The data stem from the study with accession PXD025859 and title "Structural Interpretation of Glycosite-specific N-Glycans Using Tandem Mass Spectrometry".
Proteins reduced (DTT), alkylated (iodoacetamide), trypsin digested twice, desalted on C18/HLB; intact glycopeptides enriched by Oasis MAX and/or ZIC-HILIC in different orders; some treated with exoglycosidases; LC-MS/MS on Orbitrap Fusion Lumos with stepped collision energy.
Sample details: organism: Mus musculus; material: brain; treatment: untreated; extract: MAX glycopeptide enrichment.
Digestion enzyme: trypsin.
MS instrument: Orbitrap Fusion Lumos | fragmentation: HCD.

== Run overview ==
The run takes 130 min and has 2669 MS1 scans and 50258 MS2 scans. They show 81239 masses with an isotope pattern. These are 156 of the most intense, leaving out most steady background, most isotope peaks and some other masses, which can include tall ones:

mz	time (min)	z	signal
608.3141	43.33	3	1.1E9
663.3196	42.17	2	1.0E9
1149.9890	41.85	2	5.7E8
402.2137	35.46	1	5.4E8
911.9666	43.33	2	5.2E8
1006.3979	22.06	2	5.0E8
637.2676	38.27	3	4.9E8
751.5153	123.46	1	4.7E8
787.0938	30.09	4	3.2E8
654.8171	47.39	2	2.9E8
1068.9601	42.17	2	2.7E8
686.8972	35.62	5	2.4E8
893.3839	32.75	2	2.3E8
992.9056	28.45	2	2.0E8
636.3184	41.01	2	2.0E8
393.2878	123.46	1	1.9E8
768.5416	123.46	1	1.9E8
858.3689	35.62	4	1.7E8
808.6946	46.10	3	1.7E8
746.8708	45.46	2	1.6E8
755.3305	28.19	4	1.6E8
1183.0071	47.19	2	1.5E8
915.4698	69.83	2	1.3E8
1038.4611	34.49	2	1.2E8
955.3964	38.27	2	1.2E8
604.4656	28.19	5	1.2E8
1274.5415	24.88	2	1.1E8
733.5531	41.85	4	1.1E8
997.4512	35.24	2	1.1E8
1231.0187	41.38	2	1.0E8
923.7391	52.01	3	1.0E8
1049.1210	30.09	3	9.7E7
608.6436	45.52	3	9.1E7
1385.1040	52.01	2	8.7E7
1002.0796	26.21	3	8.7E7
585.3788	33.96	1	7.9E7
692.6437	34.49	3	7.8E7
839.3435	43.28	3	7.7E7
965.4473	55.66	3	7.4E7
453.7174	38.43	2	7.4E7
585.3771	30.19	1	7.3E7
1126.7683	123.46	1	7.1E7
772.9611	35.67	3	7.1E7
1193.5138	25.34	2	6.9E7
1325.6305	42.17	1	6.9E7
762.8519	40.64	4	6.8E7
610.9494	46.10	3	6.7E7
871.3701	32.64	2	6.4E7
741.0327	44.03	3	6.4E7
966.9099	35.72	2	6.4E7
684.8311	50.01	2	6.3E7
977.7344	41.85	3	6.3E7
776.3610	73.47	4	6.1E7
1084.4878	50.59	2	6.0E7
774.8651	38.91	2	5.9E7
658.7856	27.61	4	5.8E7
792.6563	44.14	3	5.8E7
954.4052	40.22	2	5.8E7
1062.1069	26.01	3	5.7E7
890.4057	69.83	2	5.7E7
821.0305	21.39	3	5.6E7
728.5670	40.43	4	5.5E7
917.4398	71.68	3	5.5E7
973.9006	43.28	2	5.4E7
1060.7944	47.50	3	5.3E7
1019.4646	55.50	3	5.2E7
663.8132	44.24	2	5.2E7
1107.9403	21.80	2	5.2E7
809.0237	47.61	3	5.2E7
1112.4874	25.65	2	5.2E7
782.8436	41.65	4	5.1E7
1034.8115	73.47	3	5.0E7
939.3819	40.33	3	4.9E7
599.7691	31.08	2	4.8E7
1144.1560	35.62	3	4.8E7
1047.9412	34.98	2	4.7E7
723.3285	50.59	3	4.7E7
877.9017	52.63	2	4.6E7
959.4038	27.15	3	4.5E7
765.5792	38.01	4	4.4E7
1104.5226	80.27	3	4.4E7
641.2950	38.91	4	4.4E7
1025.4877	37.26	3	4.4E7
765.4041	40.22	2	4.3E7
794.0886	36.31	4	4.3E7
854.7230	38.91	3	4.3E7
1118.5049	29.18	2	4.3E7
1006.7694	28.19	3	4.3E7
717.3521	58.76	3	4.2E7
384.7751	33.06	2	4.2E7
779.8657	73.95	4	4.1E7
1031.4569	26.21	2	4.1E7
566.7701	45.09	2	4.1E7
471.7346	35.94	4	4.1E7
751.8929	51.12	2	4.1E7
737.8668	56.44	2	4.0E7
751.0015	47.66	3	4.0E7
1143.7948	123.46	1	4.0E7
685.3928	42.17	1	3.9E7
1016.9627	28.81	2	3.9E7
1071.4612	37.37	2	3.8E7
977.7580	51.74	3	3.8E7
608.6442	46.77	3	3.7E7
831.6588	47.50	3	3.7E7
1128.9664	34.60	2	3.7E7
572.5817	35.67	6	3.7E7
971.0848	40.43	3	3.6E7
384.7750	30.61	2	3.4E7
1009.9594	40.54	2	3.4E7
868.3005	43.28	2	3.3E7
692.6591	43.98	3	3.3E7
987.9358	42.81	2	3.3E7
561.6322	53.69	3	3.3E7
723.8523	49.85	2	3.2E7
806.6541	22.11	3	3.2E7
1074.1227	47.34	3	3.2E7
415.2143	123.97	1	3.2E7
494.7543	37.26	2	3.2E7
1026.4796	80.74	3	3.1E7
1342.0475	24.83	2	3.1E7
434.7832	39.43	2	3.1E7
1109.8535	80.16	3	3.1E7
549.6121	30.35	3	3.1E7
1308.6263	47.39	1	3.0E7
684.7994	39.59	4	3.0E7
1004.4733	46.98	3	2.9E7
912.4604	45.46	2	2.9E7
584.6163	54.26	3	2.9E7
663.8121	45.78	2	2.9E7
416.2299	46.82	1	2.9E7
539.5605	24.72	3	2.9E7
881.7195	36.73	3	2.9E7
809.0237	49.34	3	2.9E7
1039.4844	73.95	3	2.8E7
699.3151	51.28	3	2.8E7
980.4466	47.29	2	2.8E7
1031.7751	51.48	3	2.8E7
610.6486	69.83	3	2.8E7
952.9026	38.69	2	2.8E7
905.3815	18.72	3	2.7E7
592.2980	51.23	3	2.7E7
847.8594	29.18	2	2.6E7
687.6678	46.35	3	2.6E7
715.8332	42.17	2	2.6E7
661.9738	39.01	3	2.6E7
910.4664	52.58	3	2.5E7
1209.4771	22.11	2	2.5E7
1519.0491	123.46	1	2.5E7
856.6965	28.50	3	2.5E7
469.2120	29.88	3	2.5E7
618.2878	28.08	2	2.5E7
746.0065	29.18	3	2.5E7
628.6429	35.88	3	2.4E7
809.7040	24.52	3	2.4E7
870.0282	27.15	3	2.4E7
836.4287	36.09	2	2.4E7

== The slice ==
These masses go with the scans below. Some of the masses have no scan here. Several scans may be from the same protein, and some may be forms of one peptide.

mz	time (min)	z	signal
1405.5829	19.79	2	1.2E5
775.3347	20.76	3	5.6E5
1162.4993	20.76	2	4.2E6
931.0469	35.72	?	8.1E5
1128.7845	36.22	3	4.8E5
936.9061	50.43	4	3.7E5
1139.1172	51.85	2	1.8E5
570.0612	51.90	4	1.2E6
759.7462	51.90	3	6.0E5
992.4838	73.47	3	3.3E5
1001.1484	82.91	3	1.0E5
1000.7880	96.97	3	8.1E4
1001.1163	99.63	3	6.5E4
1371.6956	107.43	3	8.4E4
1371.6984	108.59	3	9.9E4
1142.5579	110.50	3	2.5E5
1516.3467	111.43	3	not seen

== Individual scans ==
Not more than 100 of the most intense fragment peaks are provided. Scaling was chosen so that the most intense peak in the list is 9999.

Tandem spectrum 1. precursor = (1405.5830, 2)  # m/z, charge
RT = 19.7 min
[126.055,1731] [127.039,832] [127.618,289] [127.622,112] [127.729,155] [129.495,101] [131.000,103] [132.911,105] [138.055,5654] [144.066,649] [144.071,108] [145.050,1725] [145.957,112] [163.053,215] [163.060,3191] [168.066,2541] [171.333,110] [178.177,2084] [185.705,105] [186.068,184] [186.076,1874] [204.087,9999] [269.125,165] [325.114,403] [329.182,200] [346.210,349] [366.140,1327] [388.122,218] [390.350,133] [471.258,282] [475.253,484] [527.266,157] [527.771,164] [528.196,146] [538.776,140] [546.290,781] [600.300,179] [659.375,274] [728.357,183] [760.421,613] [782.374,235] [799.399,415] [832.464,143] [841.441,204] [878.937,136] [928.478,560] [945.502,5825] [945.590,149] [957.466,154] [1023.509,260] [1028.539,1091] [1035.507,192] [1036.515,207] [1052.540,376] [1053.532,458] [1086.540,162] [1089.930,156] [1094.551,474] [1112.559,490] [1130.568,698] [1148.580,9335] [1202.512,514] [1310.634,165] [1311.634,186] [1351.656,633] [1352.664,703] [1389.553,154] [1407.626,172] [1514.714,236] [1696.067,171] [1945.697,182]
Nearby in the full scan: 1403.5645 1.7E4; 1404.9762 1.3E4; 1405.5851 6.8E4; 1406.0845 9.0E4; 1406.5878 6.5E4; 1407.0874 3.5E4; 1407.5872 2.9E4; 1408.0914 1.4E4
Assignments: 346.210 is y3 +QAK, 475.253 is y4 +E, 546.290 is y5 +A, 659.375 is y6 +L, 760.421 is y7 +T, 471.258 is b5, 600.300 is b6 +E, 728.357 is b7 +Q, 799.399 is b8 +A, 329.182 is y3-NH3, 269.125 is b3-H2O, 782.374 is b8-NH3, 138.055 is oxonium HexNAc fragment, 144.066 is oxonium HexNAc fragment, 168.066 is oxonium HexNAc-2H2O, 186.076 is oxonium HexNAc-H2O, 204.087 is oxonium HexNAc, 366.140 is oxonium HexHexNAc, 528.196 is oxonium Hex2HexNAc, 945.502 is Y0, 1148.580 is Y1, 1351.656 is Y2, 1352.664 is Y2 iso1
Sequence: NATLAEQAK plus an N-glycan near 1865 Da; its composition is open [90%]

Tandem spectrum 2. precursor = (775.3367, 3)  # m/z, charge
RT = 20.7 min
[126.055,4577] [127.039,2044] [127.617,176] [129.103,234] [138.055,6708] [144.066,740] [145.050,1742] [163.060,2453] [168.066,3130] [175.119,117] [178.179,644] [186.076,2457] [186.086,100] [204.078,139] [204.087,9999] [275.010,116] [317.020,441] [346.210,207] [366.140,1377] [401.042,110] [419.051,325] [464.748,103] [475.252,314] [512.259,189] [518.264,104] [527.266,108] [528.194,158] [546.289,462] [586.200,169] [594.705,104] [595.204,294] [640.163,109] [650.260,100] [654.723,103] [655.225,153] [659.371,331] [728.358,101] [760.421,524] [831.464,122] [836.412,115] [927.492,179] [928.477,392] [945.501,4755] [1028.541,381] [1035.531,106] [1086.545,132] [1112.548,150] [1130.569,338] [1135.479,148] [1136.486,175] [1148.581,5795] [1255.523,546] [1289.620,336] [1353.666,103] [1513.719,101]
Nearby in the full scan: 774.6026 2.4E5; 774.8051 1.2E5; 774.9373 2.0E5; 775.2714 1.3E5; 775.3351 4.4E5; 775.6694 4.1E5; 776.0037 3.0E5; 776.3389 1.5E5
Assignments: 346.210 is y3 +QAK, 475.252 is y4 +E, 546.289 is y5 +A, 659.371 is y6 +L, 760.421 is y7 +T, 831.464 is y8 +A, 186.086 is b2 +NA, 728.358 is b7, 129.103 is y1-H2O, 138.055 is oxonium HexNAc fragment, 144.066 is oxonium HexNAc fragment, 168.066 is oxonium HexNAc-2H2O, 186.076 is oxonium HexNAc-H2O, 204.087 is oxonium HexNAc, 366.140 is oxonium HexHexNAc, 528.194 is oxonium Hex2HexNAc, 945.501 is Y0, 1148.581 is Y1, 1513.719 is Y3
Sequence: NATLAEQAK, glycosylated (about 1378 Da of glycan, composition uncertain) [90%]

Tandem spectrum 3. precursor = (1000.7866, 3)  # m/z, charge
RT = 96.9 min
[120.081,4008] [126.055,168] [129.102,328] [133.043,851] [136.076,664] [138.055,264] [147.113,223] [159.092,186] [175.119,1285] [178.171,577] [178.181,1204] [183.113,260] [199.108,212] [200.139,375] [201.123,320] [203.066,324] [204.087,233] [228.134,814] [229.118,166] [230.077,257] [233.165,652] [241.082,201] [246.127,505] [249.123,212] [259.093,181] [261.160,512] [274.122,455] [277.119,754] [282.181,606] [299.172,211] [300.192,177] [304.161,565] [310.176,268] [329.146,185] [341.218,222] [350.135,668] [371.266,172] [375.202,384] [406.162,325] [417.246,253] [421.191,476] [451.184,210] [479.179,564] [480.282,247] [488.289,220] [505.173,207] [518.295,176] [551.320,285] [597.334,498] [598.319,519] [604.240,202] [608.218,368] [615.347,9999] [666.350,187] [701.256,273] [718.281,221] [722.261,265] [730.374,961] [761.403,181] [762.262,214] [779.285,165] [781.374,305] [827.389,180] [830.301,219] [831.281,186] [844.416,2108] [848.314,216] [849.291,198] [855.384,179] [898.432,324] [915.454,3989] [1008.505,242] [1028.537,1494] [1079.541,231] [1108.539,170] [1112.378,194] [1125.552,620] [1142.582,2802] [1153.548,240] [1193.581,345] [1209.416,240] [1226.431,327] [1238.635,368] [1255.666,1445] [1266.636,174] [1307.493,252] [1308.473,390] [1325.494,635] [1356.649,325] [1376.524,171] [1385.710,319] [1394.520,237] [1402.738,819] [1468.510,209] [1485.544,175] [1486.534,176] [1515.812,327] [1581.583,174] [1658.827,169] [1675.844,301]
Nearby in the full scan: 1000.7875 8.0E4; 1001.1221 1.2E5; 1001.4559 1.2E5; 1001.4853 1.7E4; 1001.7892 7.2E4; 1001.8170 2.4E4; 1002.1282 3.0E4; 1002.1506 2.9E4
Assignments: 175.119 is y1 +R, 304.161 is y2 +E, 417.246 is y3 +I, 518.295 is y4 +T, 615.347 is y5 +P, 730.374 is y6 +D, 844.416 is y7 +N, 915.454 is y8 +A, 1028.537 is y9 +L, 1142.582 is y10 +N, 1255.666 is y11 +L, 1402.738 is y12 +F, 1515.812 is y13 +L, 1675.844 is y14 +C[Carbamidomethyl], 203.066 is b2 +SD, 350.135 is b3 +F, 479.179 is b4 +E, 608.218 is b5 +E, 722.261 is b6 +N, 779.285 is b7 +G, 1112.378 is b10 +SMD, 1226.431 is b11 +N, 1325.494 is b12 +V, 597.334 is y5-H2O, 598.319 is y5-NH3, 299.172 is y5-H2O++, 827.389 is y7-NH3, 898.432 is y8-NH3, 1125.552 is y10-NH3, 1238.635 is y11-NH3, 1385.710 is y12-NH3, 1658.827 is y14-NH3, 762.262 is b7-NH3, 848.314 is b8-H2O, 849.291 is b8-NH3, 1307.493 is b12-H2O, 1308.473 is b12-NH3, 1468.510 is b13-NH3, 1581.583 is b14-NH3, 451.184 is a4, 199.108 is PT internal, 200.139 is LN-CO internal, 228.134 is LN internal, 230.077 is DN internal, 233.165 is LF-CO internal, 241.082 is EE-H2O internal, 246.127 is C[Carbamidomethyl]L-CO internal, 249.123 is FE-CO internal, 259.093 is EE internal, 261.160 is LF internal, 274.122 is C[Carbamidomethyl]L internal, 277.119 is FE internal, 329.146 is DNV internal, 341.218 is LNL internal, 375.202 is FLN internal, 406.162 is FEE internal, 421.191 is C[Carbamidomethyl]LF internal, 488.289 is LFLN internal, 120.081 is imm. F, 133.043 is imm. C(cam)
Sequence: SDFEENGSMDNVC[Carbamidomethyl]LFLNLANDPTIER [99%]

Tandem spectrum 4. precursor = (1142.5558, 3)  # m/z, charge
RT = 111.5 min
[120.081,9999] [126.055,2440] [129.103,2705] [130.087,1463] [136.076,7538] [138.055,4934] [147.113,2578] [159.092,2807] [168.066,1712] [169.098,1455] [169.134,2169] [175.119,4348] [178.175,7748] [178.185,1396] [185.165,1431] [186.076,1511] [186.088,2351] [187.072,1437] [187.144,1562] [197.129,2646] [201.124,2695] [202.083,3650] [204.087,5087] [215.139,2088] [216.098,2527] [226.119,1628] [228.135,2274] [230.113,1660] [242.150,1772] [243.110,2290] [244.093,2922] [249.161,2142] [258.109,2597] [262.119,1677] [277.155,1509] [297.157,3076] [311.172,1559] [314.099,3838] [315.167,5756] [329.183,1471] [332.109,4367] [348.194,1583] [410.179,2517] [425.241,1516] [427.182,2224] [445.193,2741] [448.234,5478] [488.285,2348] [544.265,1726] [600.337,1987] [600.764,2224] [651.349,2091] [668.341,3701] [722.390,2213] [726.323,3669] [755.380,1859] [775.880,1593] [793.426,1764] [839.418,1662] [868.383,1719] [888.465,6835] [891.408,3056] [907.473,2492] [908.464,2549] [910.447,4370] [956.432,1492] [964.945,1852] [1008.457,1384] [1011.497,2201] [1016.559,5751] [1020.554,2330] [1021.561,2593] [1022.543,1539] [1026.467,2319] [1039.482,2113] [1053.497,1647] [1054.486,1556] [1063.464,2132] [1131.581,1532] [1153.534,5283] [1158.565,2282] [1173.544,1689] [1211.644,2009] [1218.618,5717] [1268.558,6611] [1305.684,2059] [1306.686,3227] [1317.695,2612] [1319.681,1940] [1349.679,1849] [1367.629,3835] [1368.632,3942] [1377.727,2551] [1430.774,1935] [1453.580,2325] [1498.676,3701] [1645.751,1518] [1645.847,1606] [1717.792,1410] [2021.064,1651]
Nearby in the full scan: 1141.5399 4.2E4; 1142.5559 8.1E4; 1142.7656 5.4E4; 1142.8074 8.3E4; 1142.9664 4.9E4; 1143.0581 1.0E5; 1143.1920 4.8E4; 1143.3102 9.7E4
Assignments: nothing assigned
Sequence: unassigned

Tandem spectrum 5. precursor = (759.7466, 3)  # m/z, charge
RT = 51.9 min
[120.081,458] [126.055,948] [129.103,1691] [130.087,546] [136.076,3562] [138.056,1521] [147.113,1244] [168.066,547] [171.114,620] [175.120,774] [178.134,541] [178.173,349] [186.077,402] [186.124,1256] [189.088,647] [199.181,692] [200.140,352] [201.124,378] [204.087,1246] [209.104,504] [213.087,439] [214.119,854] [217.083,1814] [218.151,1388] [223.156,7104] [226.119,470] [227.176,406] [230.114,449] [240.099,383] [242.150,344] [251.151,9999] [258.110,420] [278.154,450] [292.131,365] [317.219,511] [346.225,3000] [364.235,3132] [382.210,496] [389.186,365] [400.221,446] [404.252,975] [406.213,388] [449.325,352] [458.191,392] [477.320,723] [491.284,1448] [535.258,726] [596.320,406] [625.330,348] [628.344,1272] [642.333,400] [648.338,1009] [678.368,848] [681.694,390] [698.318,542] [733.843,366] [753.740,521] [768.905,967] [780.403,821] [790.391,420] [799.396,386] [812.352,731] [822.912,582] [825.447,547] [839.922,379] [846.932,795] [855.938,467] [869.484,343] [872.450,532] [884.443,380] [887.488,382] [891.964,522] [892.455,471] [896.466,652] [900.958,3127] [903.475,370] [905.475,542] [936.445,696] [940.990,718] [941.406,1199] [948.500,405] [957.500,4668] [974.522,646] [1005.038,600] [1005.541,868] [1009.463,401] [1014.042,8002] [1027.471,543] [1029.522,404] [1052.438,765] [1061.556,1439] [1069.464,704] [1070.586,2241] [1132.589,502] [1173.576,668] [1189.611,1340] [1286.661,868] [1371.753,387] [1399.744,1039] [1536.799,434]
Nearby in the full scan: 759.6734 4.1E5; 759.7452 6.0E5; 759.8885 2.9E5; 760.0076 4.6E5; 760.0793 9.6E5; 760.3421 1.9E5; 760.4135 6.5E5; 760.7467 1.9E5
Assignments: 147.113 is y1 +K, 218.151 is y2 +A, 317.219 is y3 +V, 404.252 is y4 +S, 491.284 is y5 +S, 628.344 is y6 +H, 869.484 is y9 +GAI, 1029.522 is y10 +C[Carbamidomethyl], 678.368 is y13++ +RGL, 822.912 is y16++ +SSD, 872.450 is y17++ +V, 900.958 is y18++ +G, 957.500 is y19++ +I, 1014.042 is y20++ +I, 1070.586 is y21++ +L, 251.151 is b2 +HL, 364.235 is b3 +I, 477.320 is b4 +I, 1536.799 is b15, 768.905 is b15++, 825.447 is b16++ +I, 129.103 is y1-H2O, 130.087 is y1-NH3, 200.140 is y2-H2O, 201.124 is y2-NH3, 948.500 is y19-H2O++, 1005.038 is y20-H2O++, 346.225 is b3-H2O, 223.156 is a2, 449.325 is a4, 753.740 is parent-H2O+++, 171.114 is IG internal, 199.181 is LI-CO internal, 227.176 is LI internal, 242.150 is GAI internal, 1005.541 is y20-H2O++ iso1
Sequence: HLIIGVSSDRGLC[Carbamidomethyl]GAIHSSVAK [99%]

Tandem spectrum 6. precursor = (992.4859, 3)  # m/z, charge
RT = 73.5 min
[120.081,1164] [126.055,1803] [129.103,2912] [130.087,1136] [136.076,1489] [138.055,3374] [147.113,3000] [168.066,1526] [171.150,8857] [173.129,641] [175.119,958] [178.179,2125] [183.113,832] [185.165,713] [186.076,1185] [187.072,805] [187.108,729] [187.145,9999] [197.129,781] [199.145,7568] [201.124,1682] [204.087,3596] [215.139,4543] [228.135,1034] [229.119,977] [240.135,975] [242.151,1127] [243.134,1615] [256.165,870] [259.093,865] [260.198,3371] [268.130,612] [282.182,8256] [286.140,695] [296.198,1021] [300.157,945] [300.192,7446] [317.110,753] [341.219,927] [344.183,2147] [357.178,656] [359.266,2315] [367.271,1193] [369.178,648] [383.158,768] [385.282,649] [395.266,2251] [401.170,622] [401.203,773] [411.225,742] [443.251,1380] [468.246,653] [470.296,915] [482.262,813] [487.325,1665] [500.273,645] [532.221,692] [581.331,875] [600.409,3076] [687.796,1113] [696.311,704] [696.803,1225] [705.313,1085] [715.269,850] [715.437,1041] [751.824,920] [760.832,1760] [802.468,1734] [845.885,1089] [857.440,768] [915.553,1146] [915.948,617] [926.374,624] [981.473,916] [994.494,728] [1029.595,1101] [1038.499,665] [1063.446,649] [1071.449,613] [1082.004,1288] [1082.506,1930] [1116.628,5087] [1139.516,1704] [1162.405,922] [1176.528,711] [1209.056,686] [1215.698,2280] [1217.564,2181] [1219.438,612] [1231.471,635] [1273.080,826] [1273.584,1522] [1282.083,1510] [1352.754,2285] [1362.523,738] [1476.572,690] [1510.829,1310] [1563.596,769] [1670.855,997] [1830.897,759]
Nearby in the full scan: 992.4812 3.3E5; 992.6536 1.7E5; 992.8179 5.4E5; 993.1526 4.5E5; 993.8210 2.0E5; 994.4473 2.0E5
Assignments: 147.113 is y1 +K, 260.198 is y2 +I, 359.266 is y3 +V, 487.325 is y4 +Q, 600.409 is y5 +L, 715.437 is y6 +D, 802.468 is y7 +S, 915.553 is y8 +L, 1029.595 is y9 +N, 1116.628 is y10 +S, 1215.698 is y11 +V, 1352.754 is y12 +H, 1510.829 is y14 +GT, 1670.855 is y15 +C[Carbamidomethyl], 1830.897 is y16 +C[Carbamidomethyl], 915.948 is y16++, 981.473 is y17++ +M, 1082.004 is y19++ +SN, 1139.516 is y20++ +D, 1217.564 is y22++ +GV, 1282.083 is y23++ +E, 199.145 is b2 +VV, 300.192 is b3 +T, 129.103 is y1-H2O, 130.087 is y1-NH3, 470.296 is y4-NH3, 1209.056 is y22-NH3++, 1273.080 is y23-H2O++, 1273.584 is y23-NH3++, 282.182 is b3-H2O, 395.266 is b4-H2O, 581.331 is b6-H2O, 171.150 is a2, 173.129 is VT-CO internal, 183.113 is VT-H2O internal, 187.072 is EG internal, 187.108 is VS internal, 187.145 is TI-CO internal, 197.129 is TI-H2O internal, 201.124 is VT internal, 215.139 is TI internal, 228.135 is NL internal, 229.119 is DL internal, 242.151 is LQ internal, 243.134 is IE internal, 268.130 is EGV-H2O internal, 286.140 is EGV internal, 300.157 is IEG internal, 317.110 is DSN internal, 341.219 is LQV internal, 344.183 is TIE internal, 357.178 is DLQ internal, 401.170 is EGVD internal, 401.203 is TIEG internal, 443.251 is VTIE internal, 1082.506 is y19++ iso1
Sequence: VVTIEGVDSNMC[Carbamidomethyl]C[Carbamidomethyl]GTHVSNLSDLQVIK [99%]

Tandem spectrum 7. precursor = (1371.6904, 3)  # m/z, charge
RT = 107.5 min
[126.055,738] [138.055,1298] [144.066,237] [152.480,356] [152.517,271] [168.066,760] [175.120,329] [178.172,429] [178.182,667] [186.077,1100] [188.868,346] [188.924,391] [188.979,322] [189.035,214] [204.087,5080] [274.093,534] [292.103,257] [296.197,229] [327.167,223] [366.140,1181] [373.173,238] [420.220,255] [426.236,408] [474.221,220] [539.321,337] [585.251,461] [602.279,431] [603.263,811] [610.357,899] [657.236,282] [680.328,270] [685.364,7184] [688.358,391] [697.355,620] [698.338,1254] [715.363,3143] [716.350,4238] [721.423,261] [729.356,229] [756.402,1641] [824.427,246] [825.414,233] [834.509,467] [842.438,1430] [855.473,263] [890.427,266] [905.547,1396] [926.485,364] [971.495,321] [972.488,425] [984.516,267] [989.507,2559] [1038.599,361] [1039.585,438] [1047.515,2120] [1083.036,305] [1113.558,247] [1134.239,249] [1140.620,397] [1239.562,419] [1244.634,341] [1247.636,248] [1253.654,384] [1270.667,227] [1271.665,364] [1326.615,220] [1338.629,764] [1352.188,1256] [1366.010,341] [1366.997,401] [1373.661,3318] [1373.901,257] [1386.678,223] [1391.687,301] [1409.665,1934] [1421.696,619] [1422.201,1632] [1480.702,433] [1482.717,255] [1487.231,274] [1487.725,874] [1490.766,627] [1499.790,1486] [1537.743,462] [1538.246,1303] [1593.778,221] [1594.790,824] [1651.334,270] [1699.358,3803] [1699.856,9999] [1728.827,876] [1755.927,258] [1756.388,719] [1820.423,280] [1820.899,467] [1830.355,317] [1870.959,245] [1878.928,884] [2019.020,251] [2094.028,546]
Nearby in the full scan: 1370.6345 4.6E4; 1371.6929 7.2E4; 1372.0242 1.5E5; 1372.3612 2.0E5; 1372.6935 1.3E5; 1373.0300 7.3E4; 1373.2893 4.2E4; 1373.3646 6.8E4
Assignments: 175.120 is y1 +R, 1373.661 is y24++, 1422.201 is y25++ +P, 1487.725 is y26++ +M, 1538.246 is y27++ +T, 1594.790 is y28++ +L, 1651.334 is y29++ +I, 1699.856 is y30++ +P, 1756.388 is y31++ +I, 1820.423 is y32++ +Q, 1870.959 is y33++ +T, 373.173 is b4, 474.221 is b5 +T, 602.279 is b6 +Q, 715.363 is b7 +I, 1038.599 is b10 +PIL, 1270.667 is b12 +TM, 585.251 is b6-NH3, 697.355 is b7-H2O, 698.338 is b7-NH3, 1253.654 is b12-NH3, 1366.010 is parent-NH3+++
Sequence: N[Deamidated]GSITQIPILTMPNDDITHPIPDLTGYITEGQ[Deamidated]IYVDR [35%]; else N[Deamidated]GSITQIPILTMPN[Deamidated]DDITHPIPDLTGYITEGQIYVDR [25%]; else N[Deamidated]GSITQ[Deamidated]IPILTMPNDDITHPIPDLTGYITEGQIYVDR [15%]; else N[Deamidated]GSITQIPILTMPNDDITHPIPDLTGYITEGQIYVDR[Deamidated] [10%]

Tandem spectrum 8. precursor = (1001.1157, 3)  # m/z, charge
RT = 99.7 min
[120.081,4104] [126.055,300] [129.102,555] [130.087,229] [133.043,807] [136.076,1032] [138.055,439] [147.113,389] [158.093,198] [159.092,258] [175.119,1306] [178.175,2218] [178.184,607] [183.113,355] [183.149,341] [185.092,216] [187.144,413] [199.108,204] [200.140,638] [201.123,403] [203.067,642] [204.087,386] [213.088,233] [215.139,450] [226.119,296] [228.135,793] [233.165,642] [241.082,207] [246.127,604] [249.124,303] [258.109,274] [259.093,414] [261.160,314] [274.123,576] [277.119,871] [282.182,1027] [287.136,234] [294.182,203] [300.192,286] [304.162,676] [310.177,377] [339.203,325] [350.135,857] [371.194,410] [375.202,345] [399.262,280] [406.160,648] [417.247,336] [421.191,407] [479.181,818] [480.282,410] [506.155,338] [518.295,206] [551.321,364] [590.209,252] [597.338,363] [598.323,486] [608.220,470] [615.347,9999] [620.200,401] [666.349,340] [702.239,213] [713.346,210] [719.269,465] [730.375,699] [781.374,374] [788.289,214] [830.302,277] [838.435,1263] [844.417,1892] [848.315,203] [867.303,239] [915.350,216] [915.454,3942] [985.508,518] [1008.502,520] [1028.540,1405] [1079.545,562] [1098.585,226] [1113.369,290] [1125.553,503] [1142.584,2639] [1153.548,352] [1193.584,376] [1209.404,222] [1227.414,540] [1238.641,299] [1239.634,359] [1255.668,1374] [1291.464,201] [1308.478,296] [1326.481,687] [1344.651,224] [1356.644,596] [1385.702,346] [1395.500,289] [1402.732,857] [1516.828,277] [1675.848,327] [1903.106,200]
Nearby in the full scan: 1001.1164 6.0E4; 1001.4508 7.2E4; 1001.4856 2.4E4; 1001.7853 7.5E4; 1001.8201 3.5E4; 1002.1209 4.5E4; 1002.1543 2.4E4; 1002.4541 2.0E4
Against scan 3, this peptide measures about 0.99 Da heavier. The peaks in common include scan 3's y6, y7, y8, y9, y10, y11, y12 and y14. Shifted by that mass: scan 3's b10 to 1113.369, b11 to 1227.414, b12 to 1326.481.
Assignments: 175.119 is y1 +R, 304.162 is y2 +E, 417.247 is y3 +I, 518.295 is y4 +T, 615.347 is y5 +P, 730.375 is y6 +D, 844.417 is y7 +N, 915.454 is y8 +A, 1028.540 is y9 +L, 1142.584 is y10 +N, 1255.668 is y11 +L, 1402.732 is y12 +F, 1675.848 is y14 +C[Carbamidomethyl]L, 838.435 is y14++, 203.067 is b2 +SD, 350.135 is b3 +F, 479.181 is b4 +E, 608.220 is b5 +E, 867.303 is b8 +N[Deamidated]GS, 1113.369 is b10 +MD, 1227.414 is b11 +N, 1326.481 is b12 +V, 158.093 is y1-NH3, 287.136 is y2-NH3, 597.338 is y5-H2O, 598.323 is y5-NH3, 713.346 is y6-NH3, 1125.553 is y10-NH3, 1238.641 is y11-NH3, 1385.702 is y12-NH3, 590.209 is b5-H2O, 1209.404 is b11-H2O, 1308.478 is b12-H2O, 185.092 is DP-CO internal, 187.144 is TI-CO internal, 199.108 is PT internal, 200.140 is LN-CO internal, 213.088 is DP internal, 215.139 is TI internal, 228.135 is LN internal, 233.165 is LF-CO internal, 241.082 is EE-H2O internal, 246.127 is C[Carbamidomethyl]L-CO internal, 249.124 is FE-CO internal, 259.093 is EE internal, 261.160 is LF internal, 274.123 is C[Carbamidomethyl]L internal, 277.119 is FE internal, 375.202 is FLN internal, 406.160 is FEE internal, 421.191 is C[Carbamidomethyl]LF internal, 120.081 is imm. F, 133.043 is imm. C(cam), 1239.634 is y11-NH3 iso1
Sequence: SDFEEN[Deamidated]GSMDNVC[Carbamidomethyl]LFLNLANDPTIER [90%]

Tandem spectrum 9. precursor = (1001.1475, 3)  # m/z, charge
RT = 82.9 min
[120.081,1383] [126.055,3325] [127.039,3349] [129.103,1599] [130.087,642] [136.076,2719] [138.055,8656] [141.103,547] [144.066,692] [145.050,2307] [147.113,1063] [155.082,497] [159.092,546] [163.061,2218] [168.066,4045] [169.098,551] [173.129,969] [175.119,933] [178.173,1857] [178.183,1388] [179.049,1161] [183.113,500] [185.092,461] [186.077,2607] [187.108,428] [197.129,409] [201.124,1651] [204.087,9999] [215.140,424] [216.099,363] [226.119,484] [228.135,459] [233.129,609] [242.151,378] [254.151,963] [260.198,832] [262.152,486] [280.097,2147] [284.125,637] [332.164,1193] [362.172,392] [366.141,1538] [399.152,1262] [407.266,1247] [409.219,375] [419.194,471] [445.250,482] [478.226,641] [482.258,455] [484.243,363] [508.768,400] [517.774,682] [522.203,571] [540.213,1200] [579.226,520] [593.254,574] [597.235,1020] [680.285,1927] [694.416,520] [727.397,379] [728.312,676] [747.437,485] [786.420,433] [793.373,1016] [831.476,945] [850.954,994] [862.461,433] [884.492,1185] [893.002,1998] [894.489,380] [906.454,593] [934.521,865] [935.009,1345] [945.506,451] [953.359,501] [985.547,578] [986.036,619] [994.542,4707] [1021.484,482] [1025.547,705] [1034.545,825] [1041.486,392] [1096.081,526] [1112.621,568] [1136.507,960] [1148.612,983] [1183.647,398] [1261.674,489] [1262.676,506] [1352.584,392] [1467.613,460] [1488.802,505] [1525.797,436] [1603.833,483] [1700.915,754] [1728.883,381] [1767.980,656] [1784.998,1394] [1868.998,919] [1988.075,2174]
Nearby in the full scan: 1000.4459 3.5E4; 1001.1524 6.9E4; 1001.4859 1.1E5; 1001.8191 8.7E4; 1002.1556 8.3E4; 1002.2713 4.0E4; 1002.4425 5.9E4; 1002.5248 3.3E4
Assignments: 147.113 is y1 +K, 260.198 is y2 +L, 407.266 is y3 +F, 694.416 is y6 +SSI, 831.476 is y7 +H, 201.124 is b2 +LS, 727.397 is b7, 1525.797 is b14, 129.103 is y1-H2O, 130.087 is y1-NH3, 183.113 is b2-H2O, 254.151 is b3-H2O, 482.258 is b5-H2O, 173.129 is a2, 138.055 is oxonium HexNAc fragment, 144.066 is oxonium HexNAc fragment, 168.066 is oxonium HexNAc-2H2O, 186.077 is oxonium HexNAc-H2O, 204.087 is oxonium HexNAc, 366.141 is oxonium HexHexNAc, 893.002 is Y0++, 994.542 is Y1++, 1096.081 is Y2++, 1784.998 is Y0, 1988.075 is Y1, 228.135 is NL internal, 120.081 is imm. F
Sequence: LSALDNLLN[Glycan:HexNAc2Hex5]HSSIFLK [90%]

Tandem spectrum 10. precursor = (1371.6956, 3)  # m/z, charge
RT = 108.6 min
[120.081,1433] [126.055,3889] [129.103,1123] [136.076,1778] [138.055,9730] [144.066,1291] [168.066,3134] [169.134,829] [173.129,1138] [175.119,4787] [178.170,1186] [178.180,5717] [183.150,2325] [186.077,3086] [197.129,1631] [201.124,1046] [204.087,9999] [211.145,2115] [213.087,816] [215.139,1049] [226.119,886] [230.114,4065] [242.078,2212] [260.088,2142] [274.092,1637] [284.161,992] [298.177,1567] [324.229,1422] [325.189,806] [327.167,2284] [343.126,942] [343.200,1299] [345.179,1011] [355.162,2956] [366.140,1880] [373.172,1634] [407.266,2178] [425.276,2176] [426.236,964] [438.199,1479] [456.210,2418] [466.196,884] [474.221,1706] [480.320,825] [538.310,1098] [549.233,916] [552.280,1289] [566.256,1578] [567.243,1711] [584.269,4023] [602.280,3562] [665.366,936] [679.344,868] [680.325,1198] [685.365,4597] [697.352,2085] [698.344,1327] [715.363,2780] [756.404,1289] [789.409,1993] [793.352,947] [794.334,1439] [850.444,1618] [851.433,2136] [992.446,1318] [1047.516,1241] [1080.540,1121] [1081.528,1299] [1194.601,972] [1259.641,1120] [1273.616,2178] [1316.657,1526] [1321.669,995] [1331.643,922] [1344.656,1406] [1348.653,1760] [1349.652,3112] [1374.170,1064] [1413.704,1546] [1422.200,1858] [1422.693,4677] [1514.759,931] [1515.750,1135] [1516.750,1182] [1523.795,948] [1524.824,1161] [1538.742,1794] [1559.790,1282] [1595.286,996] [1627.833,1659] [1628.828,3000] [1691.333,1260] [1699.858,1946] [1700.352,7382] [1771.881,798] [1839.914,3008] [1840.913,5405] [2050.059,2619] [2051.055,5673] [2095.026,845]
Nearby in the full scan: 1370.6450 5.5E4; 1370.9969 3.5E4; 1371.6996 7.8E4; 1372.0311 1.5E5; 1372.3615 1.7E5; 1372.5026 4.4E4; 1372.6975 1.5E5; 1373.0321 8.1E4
Assignments: 175.119 is y1 +R, 552.280 is y4 +YVD, 665.366 is y5 +I, 851.433 is y7 +GQ[Deamidated], 1081.528 is y9 +TE, 1194.601 is y10 +I, 679.344 is y11++ +Y, 1515.750 is y13 +TG, 1628.828 is y14 +L, 1840.913 is y16 +PD, 2051.055 is y18 +PI, 1316.657 is y23++, 1422.200 is y25++ +PN, 1699.858 is y30++, 260.088 is b3 +N[Deamidated]GS, 373.172 is b4 +I, 474.221 is b5 +T, 602.280 is b6 +Q, 715.363 is b7 +I, 1080.540 is b20++, 1516.750 is b28++, 1413.704 is y25-NH3++, 1691.333 is y30-NH3++, 242.078 is b3-H2O, 355.162 is b4-H2O, 456.210 is b5-H2O, 584.269 is b6-H2O, 697.352 is b7-H2O, 698.344 is b7-NH3, 345.179 is a4, 324.229 is IPI internal, 325.189 is ITQ-H2O internal, 343.200 is ITQ internal, 425.276 is PILT internal, 136.076 is imm. Y, 1422.693 is y25++ iso1, 1700.352 is y30++ iso1
Sequence: N[Deamidated]GSITQIPILTMPNDDITHPIPDLTGYITEGQ[Deamidated]IYVDR [99%]

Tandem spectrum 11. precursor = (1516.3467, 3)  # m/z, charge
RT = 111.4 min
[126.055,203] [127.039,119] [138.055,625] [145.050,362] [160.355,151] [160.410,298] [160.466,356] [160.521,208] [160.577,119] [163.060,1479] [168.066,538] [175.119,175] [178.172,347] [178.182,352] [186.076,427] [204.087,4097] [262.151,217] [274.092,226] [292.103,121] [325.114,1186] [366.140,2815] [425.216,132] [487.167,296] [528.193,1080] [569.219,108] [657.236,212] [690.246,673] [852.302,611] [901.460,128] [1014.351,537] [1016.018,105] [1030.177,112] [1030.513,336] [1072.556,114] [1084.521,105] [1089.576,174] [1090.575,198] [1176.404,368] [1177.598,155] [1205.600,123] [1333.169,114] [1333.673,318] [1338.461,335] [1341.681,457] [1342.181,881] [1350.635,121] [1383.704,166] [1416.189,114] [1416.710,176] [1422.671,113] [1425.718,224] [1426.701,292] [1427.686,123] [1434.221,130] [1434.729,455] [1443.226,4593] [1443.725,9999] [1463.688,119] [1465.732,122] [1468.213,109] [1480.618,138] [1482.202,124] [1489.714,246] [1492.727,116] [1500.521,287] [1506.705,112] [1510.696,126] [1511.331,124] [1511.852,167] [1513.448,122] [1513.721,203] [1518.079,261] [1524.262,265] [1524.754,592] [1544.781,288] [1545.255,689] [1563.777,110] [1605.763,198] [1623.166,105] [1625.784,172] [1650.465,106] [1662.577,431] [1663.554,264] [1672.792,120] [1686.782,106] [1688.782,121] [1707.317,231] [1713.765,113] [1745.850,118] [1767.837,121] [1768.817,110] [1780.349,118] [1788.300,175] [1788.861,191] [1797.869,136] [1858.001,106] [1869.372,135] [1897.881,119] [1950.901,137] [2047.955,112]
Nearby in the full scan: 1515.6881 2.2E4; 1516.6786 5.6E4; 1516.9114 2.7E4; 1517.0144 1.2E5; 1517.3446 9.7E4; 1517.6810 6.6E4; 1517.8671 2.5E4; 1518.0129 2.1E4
Assignments: nothing assigned
Sequence: unknown

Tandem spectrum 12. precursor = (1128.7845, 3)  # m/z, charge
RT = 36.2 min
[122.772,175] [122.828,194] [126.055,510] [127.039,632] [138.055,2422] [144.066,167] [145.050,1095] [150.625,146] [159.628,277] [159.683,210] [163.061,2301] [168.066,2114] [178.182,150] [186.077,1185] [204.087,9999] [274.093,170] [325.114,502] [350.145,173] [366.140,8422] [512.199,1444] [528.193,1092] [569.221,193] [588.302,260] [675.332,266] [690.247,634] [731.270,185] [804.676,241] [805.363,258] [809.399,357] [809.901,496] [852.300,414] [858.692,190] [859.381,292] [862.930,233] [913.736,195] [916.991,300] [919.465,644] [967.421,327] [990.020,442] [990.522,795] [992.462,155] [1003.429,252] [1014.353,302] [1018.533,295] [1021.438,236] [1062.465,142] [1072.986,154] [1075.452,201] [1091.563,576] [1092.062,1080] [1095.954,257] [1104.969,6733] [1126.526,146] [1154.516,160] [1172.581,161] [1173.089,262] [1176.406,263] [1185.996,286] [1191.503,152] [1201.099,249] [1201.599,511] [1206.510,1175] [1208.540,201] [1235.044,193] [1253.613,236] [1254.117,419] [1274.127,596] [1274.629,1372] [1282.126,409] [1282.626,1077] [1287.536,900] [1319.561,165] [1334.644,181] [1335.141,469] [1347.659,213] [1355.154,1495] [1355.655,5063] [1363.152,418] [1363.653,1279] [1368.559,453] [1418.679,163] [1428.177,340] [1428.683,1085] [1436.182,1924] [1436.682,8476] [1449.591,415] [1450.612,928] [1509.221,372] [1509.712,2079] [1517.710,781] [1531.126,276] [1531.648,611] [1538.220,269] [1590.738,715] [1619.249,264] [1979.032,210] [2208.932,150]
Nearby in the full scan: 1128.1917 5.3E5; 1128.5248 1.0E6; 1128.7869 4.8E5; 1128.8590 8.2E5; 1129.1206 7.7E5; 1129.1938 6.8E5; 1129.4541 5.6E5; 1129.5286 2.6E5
Assignments: 588.302 is y6, 675.332 is y7 +S, 1062.465 is y10 +EEE, 1191.503 is y11 +E, 1319.561 is y12 +Q, 138.055 is oxonium HexNAc fragment, 144.066 is oxonium HexNAc fragment, 168.066 is oxonium HexNAc-2H2O, 186.077 is oxonium HexNAc-H2O, 204.087 is oxonium HexNAc, 366.140 is oxonium HexHexNAc, 528.193 is oxonium Hex2HexNAc, 804.676 is Y2+++, 858.692 is Y3+++, 1003.429 is Y0++, 1104.969 is Y1++, 1206.510 is Y2++, 1287.536 is Y3++, 1368.559 is Y4++, 1449.591 is Y5++, 2208.932 is Y1
Sequence: ENGTDAVQEEEESPAEGSK with an N-glycan of about 1378 Da, composition not settled [90%]

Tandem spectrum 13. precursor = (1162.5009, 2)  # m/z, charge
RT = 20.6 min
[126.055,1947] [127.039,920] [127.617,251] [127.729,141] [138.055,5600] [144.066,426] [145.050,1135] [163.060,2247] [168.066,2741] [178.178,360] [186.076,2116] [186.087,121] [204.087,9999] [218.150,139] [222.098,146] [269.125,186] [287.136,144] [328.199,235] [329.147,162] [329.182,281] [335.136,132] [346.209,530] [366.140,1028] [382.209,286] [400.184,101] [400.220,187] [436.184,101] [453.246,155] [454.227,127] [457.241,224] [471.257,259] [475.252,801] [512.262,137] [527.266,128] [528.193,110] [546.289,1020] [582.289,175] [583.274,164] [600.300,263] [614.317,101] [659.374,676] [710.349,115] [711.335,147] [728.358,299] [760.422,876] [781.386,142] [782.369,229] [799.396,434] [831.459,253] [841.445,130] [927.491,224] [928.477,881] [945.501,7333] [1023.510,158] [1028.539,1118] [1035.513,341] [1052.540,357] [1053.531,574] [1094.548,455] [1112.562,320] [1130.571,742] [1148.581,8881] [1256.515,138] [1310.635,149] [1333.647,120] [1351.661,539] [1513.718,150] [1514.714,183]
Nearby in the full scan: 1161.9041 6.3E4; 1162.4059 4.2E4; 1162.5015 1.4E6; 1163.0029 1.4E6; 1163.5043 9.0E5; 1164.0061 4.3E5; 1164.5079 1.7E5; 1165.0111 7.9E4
Assignments: 218.150 is y2 +AK, 346.209 is y3 +Q, 475.252 is y4 +E, 546.289 is y5 +A, 659.374 is y6 +L, 760.422 is y7 +T, 831.459 is y8 +A, 186.087 is b2 +NA, 287.136 is b3 +T, 400.220 is b4 +L, 471.257 is b5 +A, 600.300 is b6 +E, 728.358 is b7 +Q, 799.396 is b8 +A, 328.199 is y3-H2O, 329.182 is y3-NH3, 457.241 is y4-H2O, 269.125 is b3-H2O, 382.209 is b4-H2O, 453.246 is b5-H2O, 454.227 is b5-NH3, 582.289 is b6-H2O, 583.274 is b6-NH3, 710.349 is b7-H2O, 711.335 is b7-NH3, 781.386 is b8-H2O, 782.369 is b8-NH3, 138.055 is oxonium HexNAc fragment, 144.066 is oxonium HexNAc fragment, 168.066 is oxonium HexNAc-2H2O, 186.076 is oxonium HexNAc-H2O, 204.087 is oxonium HexNAc, 366.140 is oxonium HexHexNAc, 528.193 is oxonium Hex2HexNAc, 945.501 is Y0, 1148.581 is Y1, 1351.661 is Y2, 1513.718 is Y3, 329.147 is AEQ internal, 400.184 is AEQA internal, 1514.714 is Y3 iso1
Sequence: NATLAEQAK plus an N-glycan near 1378 Da; its composition is open [90%]

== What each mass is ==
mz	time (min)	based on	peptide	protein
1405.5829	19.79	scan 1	NATLAEQAK with an N-glycan of about 1865 Da, composition not settled	Hyou1
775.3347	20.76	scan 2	NATLAEQAK plus an N-glycan near 1378 Da; its composition is open	Hyou1
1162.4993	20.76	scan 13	NATLAEQAK, glycosylated (about 1378 Da of glycan, composition uncertain)	Hyou1
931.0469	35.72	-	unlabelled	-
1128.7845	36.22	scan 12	ENGTDAVQEEEESPAEGSK, glycosylated (about 1378 Da of glycan, composition uncertain)	Hyou1
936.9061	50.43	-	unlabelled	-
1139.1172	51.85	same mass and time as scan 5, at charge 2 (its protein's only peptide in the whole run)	HLIIGVSSDRGLC[Carbamidomethyl]GAIHSSVAK	Atp5f1c (rests on one peptide)
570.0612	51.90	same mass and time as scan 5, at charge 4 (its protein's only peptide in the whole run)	HLIIGVSSDRGLC[Carbamidomethyl]GAIHSSVAK	Atp5f1c (rests on one peptide)
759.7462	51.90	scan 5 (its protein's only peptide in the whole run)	HLIIGVSSDRGLC[Carbamidomethyl]GAIHSSVAK	Atp5f1c (rests on one peptide)
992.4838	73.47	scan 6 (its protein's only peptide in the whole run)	VVTIEGVDSNMC[Carbamidomethyl]C[Carbamidomethyl]GTHVSNLSDLQVIK	Aarsd1 (rests on one peptide)
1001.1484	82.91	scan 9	LSALDNLLN[Glycan:HexNAc2Hex5]HSSIFLK	Hyou1
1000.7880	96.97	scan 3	SDFEENGSMDNVC[Carbamidomethyl]LFLNLANDPTIER	Atp6v1b2 (or a close relative)
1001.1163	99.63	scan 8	SDFEEN[Deamidated]GSMDNVC[Carbamidomethyl]LFLNLANDPTIER	Atp6v1b2 (or a close relative)
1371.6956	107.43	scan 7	N[Deamidated]GSITQIPILTMPNDDITHPIPDLTGYITEGQ[Deamidated]IYVDR (only a guess)	Atp6v1b2 (or a close relative), if the peptide is right
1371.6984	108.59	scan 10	N[Deamidated]GSITQIPILTMPNDDITHPIPDLTGYITEGQ[Deamidated]IYVDR	Atp6v1b2 (or a close relative)
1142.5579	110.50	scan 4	unlabelled	-
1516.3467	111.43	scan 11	unlabelled	-

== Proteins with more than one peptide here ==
- Scans 1, 2, 9, 12 and 13: 3 peptides of Hypoxia up-regulated protein 1 (Hyou1, Q9JKR6). These scans cover residues 595-613, 822-837 and 869-877 of its 999 residues.
- Scans 3, 8 and 10: 2 peptides of V-type proton ATPase subunit B, brain isoform (Atp6v1b2, P62814). These scans cover residues 246-271 and 345-381 of its 511 residues. Each could also come from a close relative. Scan 7 may belong here too.